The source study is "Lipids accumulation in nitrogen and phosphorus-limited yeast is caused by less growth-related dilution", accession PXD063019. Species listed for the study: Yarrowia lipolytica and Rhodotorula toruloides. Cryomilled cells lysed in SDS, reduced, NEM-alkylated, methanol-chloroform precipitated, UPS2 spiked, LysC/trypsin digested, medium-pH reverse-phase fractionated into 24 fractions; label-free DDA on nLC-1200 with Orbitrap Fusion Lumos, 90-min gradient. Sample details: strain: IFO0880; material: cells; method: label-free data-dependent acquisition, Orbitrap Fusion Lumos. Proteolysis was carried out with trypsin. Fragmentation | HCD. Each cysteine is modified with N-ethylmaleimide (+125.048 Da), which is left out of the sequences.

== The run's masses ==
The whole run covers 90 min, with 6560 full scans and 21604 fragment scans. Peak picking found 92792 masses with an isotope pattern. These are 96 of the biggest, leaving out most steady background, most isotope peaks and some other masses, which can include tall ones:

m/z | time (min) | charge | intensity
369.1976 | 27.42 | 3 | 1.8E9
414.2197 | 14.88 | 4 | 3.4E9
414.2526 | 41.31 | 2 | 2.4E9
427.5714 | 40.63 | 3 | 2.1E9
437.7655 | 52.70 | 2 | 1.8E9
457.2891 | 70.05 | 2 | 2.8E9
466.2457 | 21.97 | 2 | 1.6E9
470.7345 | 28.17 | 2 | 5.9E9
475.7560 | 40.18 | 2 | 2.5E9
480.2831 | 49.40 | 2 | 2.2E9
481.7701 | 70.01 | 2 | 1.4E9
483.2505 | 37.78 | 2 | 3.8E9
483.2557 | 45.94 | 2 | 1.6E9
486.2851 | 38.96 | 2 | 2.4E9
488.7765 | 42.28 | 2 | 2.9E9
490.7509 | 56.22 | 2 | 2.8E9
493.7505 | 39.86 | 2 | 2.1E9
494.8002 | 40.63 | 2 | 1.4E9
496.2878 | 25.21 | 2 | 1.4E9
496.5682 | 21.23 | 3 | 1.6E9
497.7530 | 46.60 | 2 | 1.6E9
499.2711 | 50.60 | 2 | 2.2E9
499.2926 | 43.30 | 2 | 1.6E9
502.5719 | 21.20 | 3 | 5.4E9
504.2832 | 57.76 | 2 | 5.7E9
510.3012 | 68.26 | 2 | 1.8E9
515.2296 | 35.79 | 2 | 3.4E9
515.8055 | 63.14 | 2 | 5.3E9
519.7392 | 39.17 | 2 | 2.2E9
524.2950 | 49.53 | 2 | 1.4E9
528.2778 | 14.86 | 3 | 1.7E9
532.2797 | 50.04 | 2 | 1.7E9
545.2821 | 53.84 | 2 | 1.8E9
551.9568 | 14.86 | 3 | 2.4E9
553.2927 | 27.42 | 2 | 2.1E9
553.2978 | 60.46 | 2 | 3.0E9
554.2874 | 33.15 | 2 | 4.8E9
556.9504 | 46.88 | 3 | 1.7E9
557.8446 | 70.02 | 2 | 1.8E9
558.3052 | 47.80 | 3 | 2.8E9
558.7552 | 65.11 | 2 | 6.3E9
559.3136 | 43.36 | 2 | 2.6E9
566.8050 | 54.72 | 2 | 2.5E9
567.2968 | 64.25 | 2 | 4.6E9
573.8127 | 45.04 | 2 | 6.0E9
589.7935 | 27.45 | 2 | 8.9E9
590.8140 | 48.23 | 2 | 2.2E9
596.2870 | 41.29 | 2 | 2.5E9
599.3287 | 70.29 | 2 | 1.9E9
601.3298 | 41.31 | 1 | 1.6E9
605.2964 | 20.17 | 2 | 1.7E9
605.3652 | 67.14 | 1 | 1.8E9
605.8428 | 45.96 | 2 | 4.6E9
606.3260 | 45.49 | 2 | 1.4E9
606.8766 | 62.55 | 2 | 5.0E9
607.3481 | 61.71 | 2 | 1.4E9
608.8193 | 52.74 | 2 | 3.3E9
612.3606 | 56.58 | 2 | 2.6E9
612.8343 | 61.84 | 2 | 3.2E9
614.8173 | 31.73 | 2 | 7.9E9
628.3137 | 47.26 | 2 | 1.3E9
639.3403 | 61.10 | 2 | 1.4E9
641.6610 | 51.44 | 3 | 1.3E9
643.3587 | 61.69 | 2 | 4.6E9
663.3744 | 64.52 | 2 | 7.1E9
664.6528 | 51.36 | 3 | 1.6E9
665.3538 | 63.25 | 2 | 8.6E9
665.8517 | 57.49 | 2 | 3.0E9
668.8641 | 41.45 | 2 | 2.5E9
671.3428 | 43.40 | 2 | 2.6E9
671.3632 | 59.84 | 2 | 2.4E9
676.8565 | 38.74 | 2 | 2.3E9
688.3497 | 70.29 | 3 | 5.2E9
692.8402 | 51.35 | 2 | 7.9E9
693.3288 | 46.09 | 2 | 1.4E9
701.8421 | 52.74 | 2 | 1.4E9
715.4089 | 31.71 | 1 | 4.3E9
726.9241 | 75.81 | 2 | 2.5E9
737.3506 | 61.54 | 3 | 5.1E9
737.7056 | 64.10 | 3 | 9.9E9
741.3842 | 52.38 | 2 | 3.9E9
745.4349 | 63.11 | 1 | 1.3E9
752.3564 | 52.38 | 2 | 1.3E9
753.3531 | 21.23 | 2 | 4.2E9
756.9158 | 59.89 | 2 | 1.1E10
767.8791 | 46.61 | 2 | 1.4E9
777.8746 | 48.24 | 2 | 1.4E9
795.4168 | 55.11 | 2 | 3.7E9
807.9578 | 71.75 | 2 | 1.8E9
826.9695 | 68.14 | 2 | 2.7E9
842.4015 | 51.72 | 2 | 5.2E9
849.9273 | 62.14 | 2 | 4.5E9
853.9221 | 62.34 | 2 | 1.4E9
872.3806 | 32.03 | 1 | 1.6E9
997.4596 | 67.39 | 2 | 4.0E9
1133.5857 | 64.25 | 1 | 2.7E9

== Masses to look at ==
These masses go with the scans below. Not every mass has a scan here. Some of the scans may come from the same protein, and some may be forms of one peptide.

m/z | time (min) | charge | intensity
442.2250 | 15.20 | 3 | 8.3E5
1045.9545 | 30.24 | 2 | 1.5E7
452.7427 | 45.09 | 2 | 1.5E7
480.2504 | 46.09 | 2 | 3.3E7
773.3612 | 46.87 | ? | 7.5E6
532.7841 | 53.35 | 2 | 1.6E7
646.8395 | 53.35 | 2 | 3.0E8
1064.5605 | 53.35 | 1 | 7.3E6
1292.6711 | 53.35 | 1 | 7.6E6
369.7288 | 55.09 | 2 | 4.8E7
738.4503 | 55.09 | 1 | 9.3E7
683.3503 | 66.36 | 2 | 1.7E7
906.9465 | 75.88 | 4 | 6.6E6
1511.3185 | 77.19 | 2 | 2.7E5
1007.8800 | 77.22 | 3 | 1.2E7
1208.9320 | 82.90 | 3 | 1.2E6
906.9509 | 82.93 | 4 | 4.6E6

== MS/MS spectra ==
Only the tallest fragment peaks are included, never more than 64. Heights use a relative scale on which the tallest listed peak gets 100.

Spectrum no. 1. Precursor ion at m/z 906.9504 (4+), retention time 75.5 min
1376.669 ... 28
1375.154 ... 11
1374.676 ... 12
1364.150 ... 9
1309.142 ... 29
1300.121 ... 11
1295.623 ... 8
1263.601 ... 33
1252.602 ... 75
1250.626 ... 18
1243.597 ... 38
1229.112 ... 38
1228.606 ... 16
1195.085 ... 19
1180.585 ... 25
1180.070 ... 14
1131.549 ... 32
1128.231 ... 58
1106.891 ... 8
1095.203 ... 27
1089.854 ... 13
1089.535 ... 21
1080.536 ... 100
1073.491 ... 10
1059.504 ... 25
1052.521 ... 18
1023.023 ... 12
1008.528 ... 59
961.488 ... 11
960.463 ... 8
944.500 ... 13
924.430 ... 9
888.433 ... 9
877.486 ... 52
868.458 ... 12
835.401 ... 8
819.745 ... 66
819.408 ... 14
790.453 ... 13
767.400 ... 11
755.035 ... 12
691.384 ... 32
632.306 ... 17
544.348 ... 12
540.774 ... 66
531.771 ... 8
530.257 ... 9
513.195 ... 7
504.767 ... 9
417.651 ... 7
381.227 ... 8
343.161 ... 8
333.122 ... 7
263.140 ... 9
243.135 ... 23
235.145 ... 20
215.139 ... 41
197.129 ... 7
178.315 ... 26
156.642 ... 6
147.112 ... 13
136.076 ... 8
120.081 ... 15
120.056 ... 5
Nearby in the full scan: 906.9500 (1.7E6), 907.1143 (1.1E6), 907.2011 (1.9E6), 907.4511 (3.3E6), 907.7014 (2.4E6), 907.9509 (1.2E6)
Plausible peptides: {"EIVQDVTLHDLDMANARPQGGQDIMSVM(+15.99)GQLVK": "very high, 99%"}
Interpreted peaks: 147.112 = y1, 215.139 = a2, 243.135 = b2, 333.122 = internal M(+15.99)GQ, 343.161 = internal VQD, 504.767 = y9++, 544.348 = y5, 691.384 = y6, 767.400 = b7-H2O, 790.453 = y7, 835.401 = b23+++, 877.486 = y8, 961.488 = b17++, 1008.528 = y9, 1023.023 = y19++, 1052.521 = y29+++, 1095.203 = y30+++, 1128.231 = y31+++, 1195.085 = b22++, 1229.112 = y23-H2O++, 1243.597 = b23-H2O++, 1252.602 = b23++, 1295.623 = y24++, 1309.142 = b24++, 1364.150 = y25++, 1374.676 = b25++

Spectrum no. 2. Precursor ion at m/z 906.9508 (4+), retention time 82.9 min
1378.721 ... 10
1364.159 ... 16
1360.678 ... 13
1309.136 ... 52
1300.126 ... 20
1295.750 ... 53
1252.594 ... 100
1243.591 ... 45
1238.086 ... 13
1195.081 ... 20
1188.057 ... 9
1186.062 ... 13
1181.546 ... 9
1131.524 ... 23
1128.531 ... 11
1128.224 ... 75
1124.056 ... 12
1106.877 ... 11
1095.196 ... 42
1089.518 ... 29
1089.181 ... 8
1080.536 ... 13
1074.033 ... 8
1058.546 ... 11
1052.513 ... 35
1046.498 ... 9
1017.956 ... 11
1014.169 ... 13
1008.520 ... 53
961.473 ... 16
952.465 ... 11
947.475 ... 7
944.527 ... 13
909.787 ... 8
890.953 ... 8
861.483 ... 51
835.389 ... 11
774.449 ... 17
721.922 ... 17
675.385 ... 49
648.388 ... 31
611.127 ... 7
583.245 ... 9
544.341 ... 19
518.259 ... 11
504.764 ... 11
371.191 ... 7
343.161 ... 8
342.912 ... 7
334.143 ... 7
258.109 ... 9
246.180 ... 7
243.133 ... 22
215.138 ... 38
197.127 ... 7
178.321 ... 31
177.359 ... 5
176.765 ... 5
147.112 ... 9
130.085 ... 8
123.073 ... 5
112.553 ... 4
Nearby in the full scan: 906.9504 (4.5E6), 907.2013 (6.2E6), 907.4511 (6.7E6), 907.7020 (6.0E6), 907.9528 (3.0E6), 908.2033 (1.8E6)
Same precursor as scan 1, but 7 min later. A modification may sit on another residue here, which would move the fragments between the two sites. Recurring here: scan 1's y1, y5, y9, y9++, y25++, y29+++, y30+++ and y31+++.
Plausible peptides: {"EIVQDVTLHDLDMANARPQGGQDIM(+15.99)SVMGQLVK": "very high, 99%"}
Interpreted peaks: 130.085 = y1-NH3, 147.112 = y1, 215.138 = a2, 243.133 = b2, 246.180 = y2, 334.143 = internal M(+15.99)SV, 343.161 = internal VQD, 504.764 = y9++, 544.341 = y5, 583.245 = internal PQGGQD, 675.385 = y6, 774.449 = y7, 835.389 = b23+++, 861.483 = y8, 890.953 = parent-CH4SO++++, 909.787 = y25+++, 944.527 = y9-CH4SO, 947.475 = y26+++, 952.465 = b17-H2O++, 961.473 = b17++, 1008.520 = y9, 1014.169 = y28+++, 1052.513 = y29+++, 1058.546 = y20++, 1074.033 = b19++, 1089.518 = b30+++, 1095.196 = y30+++, 1124.056 = y21++, 1128.224 = y31+++, 1186.062 = b22-H2O++, 1195.081 = b22++, 1243.591 = b23-H2O++, 1252.594 = b23++, 1300.126 = b24-H2O++, 1309.136 = b24++, 1360.678 = b12-H2O, 1364.159 = y25++

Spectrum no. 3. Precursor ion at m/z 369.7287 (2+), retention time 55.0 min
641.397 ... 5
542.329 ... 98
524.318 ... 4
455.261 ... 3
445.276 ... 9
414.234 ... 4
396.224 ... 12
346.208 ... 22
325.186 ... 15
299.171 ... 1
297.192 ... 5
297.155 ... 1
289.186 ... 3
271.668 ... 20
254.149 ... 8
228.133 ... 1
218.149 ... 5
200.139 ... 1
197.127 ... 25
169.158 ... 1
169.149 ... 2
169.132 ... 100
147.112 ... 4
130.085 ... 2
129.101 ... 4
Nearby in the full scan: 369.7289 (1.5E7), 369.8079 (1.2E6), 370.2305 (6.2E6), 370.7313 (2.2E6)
Plausible peptides: {"PVPVGAAK": "very high, 99%"}
Interpreted peaks: 129.101 = y1-H2O, 130.085 = y1-NH3, 147.112 = y1, 169.132 = a2, 197.127 = b2, 200.139 = y2-H2O, 218.149 = y2, 228.133 = internal VGA, 254.149 = internal PVG, 271.668 = y6++, 289.186 = y3, 299.171 = internal VGAA, 325.186 = internal PVGA, 346.208 = y4, 396.224 = internal PVGAA, 445.276 = y5, 542.329 = y6, 641.397 = y7

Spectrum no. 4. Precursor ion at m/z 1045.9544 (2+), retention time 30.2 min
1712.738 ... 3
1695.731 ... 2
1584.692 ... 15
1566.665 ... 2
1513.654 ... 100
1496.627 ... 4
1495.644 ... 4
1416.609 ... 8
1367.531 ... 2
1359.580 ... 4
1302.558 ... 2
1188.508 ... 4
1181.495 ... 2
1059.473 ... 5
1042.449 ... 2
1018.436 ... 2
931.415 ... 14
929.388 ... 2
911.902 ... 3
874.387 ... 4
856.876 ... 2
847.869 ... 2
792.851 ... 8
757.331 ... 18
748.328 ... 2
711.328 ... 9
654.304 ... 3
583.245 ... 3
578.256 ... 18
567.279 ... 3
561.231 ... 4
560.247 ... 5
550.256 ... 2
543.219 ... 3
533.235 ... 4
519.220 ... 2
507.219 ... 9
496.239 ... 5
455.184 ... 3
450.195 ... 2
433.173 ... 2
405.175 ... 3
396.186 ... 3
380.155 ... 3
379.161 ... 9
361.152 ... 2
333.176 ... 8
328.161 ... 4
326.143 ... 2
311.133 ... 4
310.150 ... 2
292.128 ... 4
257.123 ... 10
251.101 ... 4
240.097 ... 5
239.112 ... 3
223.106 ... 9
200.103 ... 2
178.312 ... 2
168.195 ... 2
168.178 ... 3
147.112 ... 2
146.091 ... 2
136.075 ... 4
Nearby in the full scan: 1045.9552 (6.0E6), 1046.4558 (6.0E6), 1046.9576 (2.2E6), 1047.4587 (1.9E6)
Plausible peptides: {"SYQQAPGGNEQGYGSAYGEK": "very high, 99%"}
Interpreted peaks: 136.075 = Y immonium, 147.112 = y1, 200.103 = internal QA, 223.106 = a2, 251.101 = b2, 257.123 = internal QQ, 292.128 = internal YQ, 326.143 = internal PGGN, 328.161 = internal QQA, 333.176 = y3, 361.152 = b3-H2O, 379.161 = b3, 455.184 = internal PGGNE, 496.239 = y4, 507.219 = b4, 560.247 = b5-H2O, 561.231 = b5-NH3, 567.279 = y5, 578.256 = b5, 583.245 = internal PGGNEQ, 654.304 = y6, 711.328 = y7, 748.328 = y15-H2O++, 757.331 = y15++, 792.851 = y16++, 847.869 = y17-H2O++, 856.876 = y17++, 874.387 = y8, 911.902 = y18-H2O++, 931.415 = y9, 1042.449 = y10-NH3, 1059.473 = y10, 1188.508 = y11, 1302.558 = y12, 1359.580 = y13, 1416.609 = y14, 1495.644 = y15-H2O, 1496.627 = y15-NH3, 1513.654 = y15, 1584.692 = y16, 1695.731 = y17-NH3, 1712.738 = y17

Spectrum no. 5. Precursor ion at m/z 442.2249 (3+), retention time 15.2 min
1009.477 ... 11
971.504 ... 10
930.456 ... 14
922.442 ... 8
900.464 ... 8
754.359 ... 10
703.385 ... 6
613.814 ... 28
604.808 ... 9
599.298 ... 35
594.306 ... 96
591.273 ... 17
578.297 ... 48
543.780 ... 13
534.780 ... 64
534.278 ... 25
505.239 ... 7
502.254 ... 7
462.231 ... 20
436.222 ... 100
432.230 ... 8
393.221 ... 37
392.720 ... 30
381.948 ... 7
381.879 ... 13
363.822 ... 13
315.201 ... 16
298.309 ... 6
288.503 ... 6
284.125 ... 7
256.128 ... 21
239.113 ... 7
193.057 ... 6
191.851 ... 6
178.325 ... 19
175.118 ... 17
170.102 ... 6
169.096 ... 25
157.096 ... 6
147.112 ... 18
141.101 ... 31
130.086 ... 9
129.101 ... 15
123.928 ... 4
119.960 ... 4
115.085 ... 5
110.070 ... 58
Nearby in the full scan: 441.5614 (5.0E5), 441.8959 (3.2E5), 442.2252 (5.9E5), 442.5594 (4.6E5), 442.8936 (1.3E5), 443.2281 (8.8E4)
Plausible peptides: {"HTRPELEGTER": "high, 85%"}
Interpreted peaks: 110.070 = H immonium, 175.118 = y1, 239.113 = b2, 432.230 = b7++, 436.222 = parent-H2O+++, 462.231 = y4, 502.254 = b9-H2O++, 534.780 = y9-H2O++, 543.780 = y9++, 591.273 = y5, 594.306 = y10++, 930.456 = y8

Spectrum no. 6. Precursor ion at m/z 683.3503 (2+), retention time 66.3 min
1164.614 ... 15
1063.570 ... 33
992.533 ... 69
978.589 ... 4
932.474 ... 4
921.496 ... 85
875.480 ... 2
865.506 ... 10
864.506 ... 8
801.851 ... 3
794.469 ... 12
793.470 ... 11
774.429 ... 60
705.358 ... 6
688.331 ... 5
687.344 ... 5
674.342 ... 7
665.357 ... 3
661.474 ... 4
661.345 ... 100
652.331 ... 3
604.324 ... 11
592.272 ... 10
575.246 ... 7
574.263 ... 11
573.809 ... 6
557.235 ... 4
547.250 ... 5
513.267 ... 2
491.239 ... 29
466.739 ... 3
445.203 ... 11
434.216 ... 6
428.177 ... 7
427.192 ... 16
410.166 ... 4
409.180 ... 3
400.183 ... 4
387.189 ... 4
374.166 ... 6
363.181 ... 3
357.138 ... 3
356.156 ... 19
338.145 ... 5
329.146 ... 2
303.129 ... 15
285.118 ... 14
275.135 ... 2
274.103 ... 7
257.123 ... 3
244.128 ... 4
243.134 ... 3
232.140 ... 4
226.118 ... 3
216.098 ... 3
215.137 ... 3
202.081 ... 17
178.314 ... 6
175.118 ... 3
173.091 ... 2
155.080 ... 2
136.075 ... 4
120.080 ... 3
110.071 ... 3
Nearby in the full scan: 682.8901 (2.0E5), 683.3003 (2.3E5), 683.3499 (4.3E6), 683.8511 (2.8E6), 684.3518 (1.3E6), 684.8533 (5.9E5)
Plausible peptides: {"SNTAAFIGLGAMGR": "very high, 99%"}
Interpreted peaks: 120.080 = F immonium, 155.080 = internal TA-H2O, 173.091 = internal TA, 175.118 = y1, 202.081 = b2, 216.098 = internal NT, 226.118 = internal TAA-H2O, 232.140 = y2, 244.128 = internal TAA, 275.135 = a3, 285.118 = b3-H2O, 303.129 = b3, 356.156 = b4-H2O, 357.138 = b4-NH3, 363.181 = y3, 374.166 = b4, 427.192 = b5-H2O, 428.177 = b5-NH3, 434.216 = y4, 445.203 = b5, 491.239 = y5, 573.809 = y12-H2O++, 574.263 = b6-H2O, 575.246 = b6-NH3, 592.272 = b6, 604.324 = y6, 661.345 = y7, 674.342 = parent-H2O++, 687.344 = b7-H2O, 688.331 = b7-NH3, 705.358 = b7, 774.429 = y8, 921.496 = y9, 932.474 = b10, 992.533 = y10, 1063.570 = y11, 1164.614 = y12

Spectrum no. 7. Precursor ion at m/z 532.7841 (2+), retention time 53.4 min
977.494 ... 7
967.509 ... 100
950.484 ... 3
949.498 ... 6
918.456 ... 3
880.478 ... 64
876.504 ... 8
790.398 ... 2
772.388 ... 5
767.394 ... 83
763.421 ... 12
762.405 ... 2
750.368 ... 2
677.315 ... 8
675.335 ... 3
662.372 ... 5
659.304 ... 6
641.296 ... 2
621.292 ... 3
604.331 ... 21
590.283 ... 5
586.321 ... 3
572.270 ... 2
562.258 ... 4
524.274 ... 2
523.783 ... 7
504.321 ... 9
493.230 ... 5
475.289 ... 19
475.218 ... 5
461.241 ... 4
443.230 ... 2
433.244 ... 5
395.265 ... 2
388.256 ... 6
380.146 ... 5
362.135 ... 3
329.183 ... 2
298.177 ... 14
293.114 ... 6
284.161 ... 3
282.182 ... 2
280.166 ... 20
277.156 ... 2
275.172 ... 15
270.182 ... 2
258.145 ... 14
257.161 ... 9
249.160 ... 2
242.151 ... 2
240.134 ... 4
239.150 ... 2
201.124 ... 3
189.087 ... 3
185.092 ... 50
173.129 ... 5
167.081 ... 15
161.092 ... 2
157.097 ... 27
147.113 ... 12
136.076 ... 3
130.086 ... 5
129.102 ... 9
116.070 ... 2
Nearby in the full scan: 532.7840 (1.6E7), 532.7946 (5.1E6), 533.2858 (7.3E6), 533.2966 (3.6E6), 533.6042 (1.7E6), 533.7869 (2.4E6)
Plausible peptides: {"PSIYESIQK": "very high, 99%"}
Interpreted peaks: 129.102 = y1-H2O, 130.086 = y1-NH3, 136.076 = Y immonium, 147.113 = y1, 157.097 = a2, 167.081 = b2-H2O, 173.129 = internal SI-CO, 185.092 = b2, 201.124 = internal SI, 242.151 = internal IQ, 249.160 = internal IY-CO, 257.161 = y2-H2O, 258.145 = y2-NH3, 270.182 = a3, 275.172 = y2, 277.156 = internal IY, 280.166 = b3-H2O, 293.114 = internal YE, 298.177 = b3, 329.183 = internal SIQ, 362.135 = internal YES-H2O, 380.146 = internal YES, 388.256 = y3, 433.244 = a4, 443.230 = b4-H2O, 461.241 = b4, 475.289 = y4, 493.230 = internal SIYE, 523.783 = parent-H2O++, 524.274 = parent-NH3++, 572.270 = b5-H2O, 586.321 = y5-H2O, 590.283 = b5, 604.331 = y5, 659.304 = b6-H2O, 677.315 = b6, 750.368 = y6-NH3, 762.405 = a7, 767.394 = y6, 772.388 = b7-H2O, 790.398 = b7, 880.478 = y7, 918.456 = b8, 949.498 = y8-H2O, 950.484 = y8-NH3, 967.509 = y8

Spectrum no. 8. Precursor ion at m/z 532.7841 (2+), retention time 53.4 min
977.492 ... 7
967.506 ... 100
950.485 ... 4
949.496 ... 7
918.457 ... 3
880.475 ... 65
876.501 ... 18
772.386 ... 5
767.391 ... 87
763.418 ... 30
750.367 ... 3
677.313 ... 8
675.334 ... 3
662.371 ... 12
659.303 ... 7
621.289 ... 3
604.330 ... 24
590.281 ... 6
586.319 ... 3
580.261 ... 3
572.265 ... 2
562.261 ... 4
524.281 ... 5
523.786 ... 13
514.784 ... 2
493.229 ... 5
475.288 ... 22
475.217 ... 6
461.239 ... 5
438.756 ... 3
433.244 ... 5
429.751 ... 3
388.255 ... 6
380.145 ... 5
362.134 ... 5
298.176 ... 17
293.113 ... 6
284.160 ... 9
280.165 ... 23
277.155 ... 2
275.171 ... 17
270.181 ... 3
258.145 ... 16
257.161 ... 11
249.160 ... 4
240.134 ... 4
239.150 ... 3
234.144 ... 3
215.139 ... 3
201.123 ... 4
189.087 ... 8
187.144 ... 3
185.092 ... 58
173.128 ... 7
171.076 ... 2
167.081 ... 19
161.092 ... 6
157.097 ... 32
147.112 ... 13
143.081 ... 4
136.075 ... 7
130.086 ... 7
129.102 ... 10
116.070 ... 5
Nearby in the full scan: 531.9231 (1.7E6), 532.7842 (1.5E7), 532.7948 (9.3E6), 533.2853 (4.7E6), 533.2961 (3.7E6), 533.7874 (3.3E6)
The same precursor as scan 7 and at about the same time. Recurring here: that scan's y1, y2, y3, y4, y5, y6, y7 and y8.
Plausible peptides: {"PSIYESIQK": "very high, 99%"}
Interpreted peaks: 129.102 = y1-H2O, 130.086 = y1-NH3, 136.075 = Y immonium, 147.112 = y1, 157.097 = a2, 167.081 = b2-H2O, 173.128 = internal SI-CO, 185.092 = b2, 201.123 = internal SI, 249.160 = internal IY-CO, 257.161 = y2-H2O, 258.145 = y2-NH3, 270.181 = a3, 275.171 = y2, 277.155 = internal IY, 280.165 = b3-H2O, 293.113 = internal YE, 298.176 = b3, 362.134 = internal YES-H2O, 380.145 = internal YES, 388.255 = y3, 433.244 = a4, 461.239 = b4, 475.288 = y4, 493.229 = internal SIYE, 586.319 = y5-H2O, 590.281 = b5, 604.330 = y5, 659.303 = b6-H2O, 677.313 = b6, 750.367 = y6-NH3, 767.391 = y6, 772.386 = b7-H2O, 880.475 = y7, 918.457 = b8, 949.496 = y8-H2O, 950.485 = y8-NH3, 967.506 = y8

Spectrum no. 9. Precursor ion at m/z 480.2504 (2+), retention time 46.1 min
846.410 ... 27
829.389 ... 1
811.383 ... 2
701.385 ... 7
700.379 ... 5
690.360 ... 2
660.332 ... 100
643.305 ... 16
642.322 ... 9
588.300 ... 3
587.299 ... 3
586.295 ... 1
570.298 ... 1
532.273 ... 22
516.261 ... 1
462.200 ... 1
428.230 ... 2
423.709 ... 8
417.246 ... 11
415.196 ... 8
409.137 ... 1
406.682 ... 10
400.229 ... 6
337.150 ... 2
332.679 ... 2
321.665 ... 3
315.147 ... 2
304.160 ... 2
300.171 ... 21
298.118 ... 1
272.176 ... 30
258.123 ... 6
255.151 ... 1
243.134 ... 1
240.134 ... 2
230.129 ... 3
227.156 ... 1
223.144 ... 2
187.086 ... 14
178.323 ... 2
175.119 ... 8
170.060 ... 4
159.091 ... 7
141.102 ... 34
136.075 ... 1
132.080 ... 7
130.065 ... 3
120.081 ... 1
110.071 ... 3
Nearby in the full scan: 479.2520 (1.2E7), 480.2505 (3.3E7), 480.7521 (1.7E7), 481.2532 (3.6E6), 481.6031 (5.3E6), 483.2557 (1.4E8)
Plausible peptides: {"LWQDLER": "very high, 99%"}
Interpreted peaks: 159.091 = W immonium, 175.119 = y1, 243.134 = internal LE, 258.123 = y4-NH3++, 272.176 = a2, 300.171 = b2, 304.160 = y2, 315.147 = internal WQ, 321.665 = y5-H2O++, 415.196 = y6-NH3++, 417.246 = y3, 423.709 = y6++, 428.230 = b3, 532.273 = y4, 642.322 = y5-H2O, 643.305 = y5-NH3, 660.332 = y5, 829.389 = y6-NH3, 846.410 = y6

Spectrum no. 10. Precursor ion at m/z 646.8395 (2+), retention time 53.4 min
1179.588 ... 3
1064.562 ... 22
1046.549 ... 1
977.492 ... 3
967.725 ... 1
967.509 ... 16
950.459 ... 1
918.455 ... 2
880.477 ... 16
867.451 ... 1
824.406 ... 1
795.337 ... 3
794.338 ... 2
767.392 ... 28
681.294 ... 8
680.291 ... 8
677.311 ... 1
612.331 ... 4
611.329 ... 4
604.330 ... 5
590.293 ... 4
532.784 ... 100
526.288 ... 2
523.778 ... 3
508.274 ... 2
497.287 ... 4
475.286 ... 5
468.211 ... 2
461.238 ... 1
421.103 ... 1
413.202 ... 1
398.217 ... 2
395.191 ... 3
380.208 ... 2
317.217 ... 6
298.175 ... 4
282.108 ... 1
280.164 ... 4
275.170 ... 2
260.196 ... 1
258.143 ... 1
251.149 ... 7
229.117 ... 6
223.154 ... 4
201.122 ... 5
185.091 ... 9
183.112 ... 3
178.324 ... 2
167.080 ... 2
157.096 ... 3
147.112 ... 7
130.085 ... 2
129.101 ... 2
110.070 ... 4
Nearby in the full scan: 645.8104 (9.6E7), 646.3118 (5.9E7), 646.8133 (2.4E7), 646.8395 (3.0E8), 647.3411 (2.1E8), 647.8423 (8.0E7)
Against scan 7, this peptide measures about 228.11 Da heavier. The two peak together, so the shorter may have broken off the longer in the ion source. Shared peaks include that scan's y1, y2, y4, y5, y6, y7 and y8. Moved by the same mass: that scan's b2 to 413.202 (b4 here), b3 to 526.288 (b5 here).
Plausible peptides: {"LDPSIYESIQK": "very high, 99%"}
Interpreted peaks: 129.101 = y1-H2O, 130.085 = y1-NH3, 147.112 = y1, 157.096 = internal PS-CO, 167.080 = internal PS-H2O, 185.091 = internal PS, 201.122 = a2, 229.117 = b2, 258.143 = y2-NH3, 275.170 = y2, 298.175 = a3, 395.191 = b4-H2O, 413.202 = b4, 461.238 = internal PSIY, 475.286 = y4, 508.274 = b5-H2O, 523.778 = y9-H2O++, 526.288 = b5, 532.784 = y9++, 590.293 = y10++, 604.330 = y5, 677.311 = internal PSIYES, 767.392 = y6, 880.477 = y7, 967.509 = y8, 1046.549 = y9-H2O, 1064.562 = y9, 1179.588 = y10

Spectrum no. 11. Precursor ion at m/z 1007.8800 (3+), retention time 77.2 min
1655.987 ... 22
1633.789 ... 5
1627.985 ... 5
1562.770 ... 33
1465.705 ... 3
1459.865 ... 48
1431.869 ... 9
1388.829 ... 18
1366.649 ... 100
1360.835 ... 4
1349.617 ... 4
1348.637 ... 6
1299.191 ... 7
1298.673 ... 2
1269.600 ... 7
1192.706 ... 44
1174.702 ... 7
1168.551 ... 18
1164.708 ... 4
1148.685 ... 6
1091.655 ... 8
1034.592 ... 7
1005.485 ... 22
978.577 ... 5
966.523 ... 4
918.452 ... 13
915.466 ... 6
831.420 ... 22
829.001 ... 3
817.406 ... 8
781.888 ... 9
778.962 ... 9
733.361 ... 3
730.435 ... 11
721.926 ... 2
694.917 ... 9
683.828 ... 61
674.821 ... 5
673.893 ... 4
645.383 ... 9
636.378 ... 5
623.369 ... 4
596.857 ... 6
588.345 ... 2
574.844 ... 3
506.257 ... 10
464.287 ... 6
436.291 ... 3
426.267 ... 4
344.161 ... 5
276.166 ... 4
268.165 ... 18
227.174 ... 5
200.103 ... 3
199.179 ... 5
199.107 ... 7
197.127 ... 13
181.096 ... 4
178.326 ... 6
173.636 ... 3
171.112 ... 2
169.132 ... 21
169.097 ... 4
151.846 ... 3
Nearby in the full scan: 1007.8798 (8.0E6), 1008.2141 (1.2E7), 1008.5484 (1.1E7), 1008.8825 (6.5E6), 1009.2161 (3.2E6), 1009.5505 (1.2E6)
Plausible peptides: {"LLAQPLRGELTPVAPVPTYSSPLDTETR": "very high, 99%"}
Interpreted peaks: 169.097 = internal AP, 169.132 = internal PV-CO, 171.112 = internal VA, 181.096 = internal TP-H2O, 197.127 = internal PV, 199.107 = internal TP, 199.179 = a2, 200.103 = internal AQ, 227.174 = b2, 268.165 = internal PVA, 276.166 = y2, 426.267 = b4, 464.287 = internal PVAPV, 506.257 = y4, 588.345 = b11-NH3++, 596.857 = b11++, 636.378 = b12-H2O++, 645.383 = b12++, 674.821 = y12-H2O++, 683.828 = y12++, 694.917 = b13++, 721.926 = b14-NH3++, 730.435 = b14++, 733.361 = y13++, 778.962 = b15++, 781.888 = y14++, 817.406 = y15++, 831.420 = y7, 915.466 = y17++, 918.452 = y8, 978.577 = b9, 1005.485 = y9, 1091.655 = b10, 1164.708 = a11, 1168.551 = y10, 1174.702 = b11-H2O, 1192.706 = b11, 1269.600 = y11, 1298.673 = y24++, 1348.637 = y12-H2O, 1349.617 = y12-NH3, 1360.835 = a13, 1366.649 = y12, 1388.829 = b13, 1431.869 = a14, 1459.865 = b14, 1465.705 = y13, 1562.770 = y14, 1627.985 = a16, 1655.987 = b16

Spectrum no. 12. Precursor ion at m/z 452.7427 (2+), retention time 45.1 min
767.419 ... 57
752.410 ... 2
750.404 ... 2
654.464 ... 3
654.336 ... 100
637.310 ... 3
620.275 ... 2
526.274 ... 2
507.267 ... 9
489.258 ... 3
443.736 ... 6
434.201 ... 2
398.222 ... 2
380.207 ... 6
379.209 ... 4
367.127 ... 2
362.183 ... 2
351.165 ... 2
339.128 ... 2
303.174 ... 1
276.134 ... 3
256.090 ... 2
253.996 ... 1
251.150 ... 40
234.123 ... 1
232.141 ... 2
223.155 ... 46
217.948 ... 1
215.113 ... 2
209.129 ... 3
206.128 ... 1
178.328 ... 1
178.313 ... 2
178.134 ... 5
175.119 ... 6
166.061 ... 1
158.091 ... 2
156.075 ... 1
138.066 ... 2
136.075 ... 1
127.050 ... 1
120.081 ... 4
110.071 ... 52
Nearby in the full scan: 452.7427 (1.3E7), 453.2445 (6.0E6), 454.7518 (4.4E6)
Plausible peptides: {"HLFQFGR": "very high, 99%"}
Interpreted peaks: 110.071 = H immonium, 120.081 = F immonium, 158.091 = y1-NH3, 175.119 = y1, 215.113 = y2-NH3, 223.155 = a2, 232.141 = y2, 251.150 = b2, 276.134 = internal FQ, 362.183 = y3-NH3, 379.209 = y3, 380.207 = b3-H2O, 398.222 = b3, 443.736 = parent-H2O++, 489.258 = y4-H2O, 507.267 = y4, 526.274 = b4, 637.310 = y5-NH3, 654.336 = y5, 767.419 = y6

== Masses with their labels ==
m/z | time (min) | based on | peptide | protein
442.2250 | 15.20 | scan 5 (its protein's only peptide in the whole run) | HTRPELEGTER | BY PROTMAP: gi|342319421|gb|EGU11370.1| Proteophosphoglycan ppg4 [Rhodotorula glutinis ATCC 204091] (A0A0K3CGA2) (rests on one peptide)
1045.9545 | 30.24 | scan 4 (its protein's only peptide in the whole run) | SYQQAPGGNEQGYGSAYGEK | Heparinase II/III-like C-terminal domain-containing protein (A0A2T0ABP9) (rests on one peptide)
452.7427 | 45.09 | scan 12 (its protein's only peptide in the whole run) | HLFQFGR | Gfd2/YDR514C-like C-terminal domain-containing protein (A0A2T0ACV0) (rests on one peptide)
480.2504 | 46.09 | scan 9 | LWQDLER | Pentatricopeptide repeat protein (A0A511KDH9)
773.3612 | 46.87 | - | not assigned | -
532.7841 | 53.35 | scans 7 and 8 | PSIYESIQK | RuvB-like helicase (A0A0K3C6S2)
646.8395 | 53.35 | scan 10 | LDPSIYESIQK | RuvB-like helicase (A0A0K3C6S2)
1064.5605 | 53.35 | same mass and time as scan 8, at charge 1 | PSIYESIQK | RuvB-like helicase (A0A0K3C6S2)
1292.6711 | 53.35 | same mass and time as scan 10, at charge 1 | LDPSIYESIQK | RuvB-like helicase (A0A0K3C6S2)
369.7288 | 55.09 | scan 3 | PVPVGAAK | Pentatricopeptide repeat protein (A0A511KDH9)
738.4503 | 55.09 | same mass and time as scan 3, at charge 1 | PVPVGAAK | Pentatricopeptide repeat protein (A0A511KDH9)
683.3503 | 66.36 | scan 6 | SNTAAFIGLGAMGR | 3-hydroxyisobutyrate dehydrogenase (A0A0K3CH66)
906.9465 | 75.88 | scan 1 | EIVQDVTLHDLDMANARPQGGQDIMSVM(+15.99)GQLVK | RuvB-like helicase (A0A0K3C6S2)
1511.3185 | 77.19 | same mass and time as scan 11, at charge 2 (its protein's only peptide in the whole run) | LLAQPLRGELTPVAPVPTYSSPLDTETR | asparaginase (A0A061ALT3) (rests on one peptide)
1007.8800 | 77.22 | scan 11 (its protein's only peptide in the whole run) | LLAQPLRGELTPVAPVPTYSSPLDTETR | asparaginase (A0A061ALT3) (rests on one peptide)
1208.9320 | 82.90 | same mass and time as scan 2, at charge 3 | EIVQDVTLHDLDMANARPQGGQDIM(+15.99)SVMGQLVK | RuvB-like helicase (A0A0K3C6S2)
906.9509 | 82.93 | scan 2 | EIVQDVTLHDLDMANARPQGGQDIM(+15.99)SVMGQLVK | RuvB-like helicase (A0A0K3C6S2)

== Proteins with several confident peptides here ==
- Scans 1, 2, 7, 8 and 10: 3 peptides of RuvB-like helicase (FGENESH: predicted gene_1.26, A0A0K3C6S2). These scans cover residues 173-183 and 234-266 of its 467 residues.
- Scans 3 and 9: 2 peptides of Pentatricopeptide repeat protein (Rt10032_c05g2466, A0A511KDH9). These scans cover residues 230-237 and 909-915 of its 1031 residues.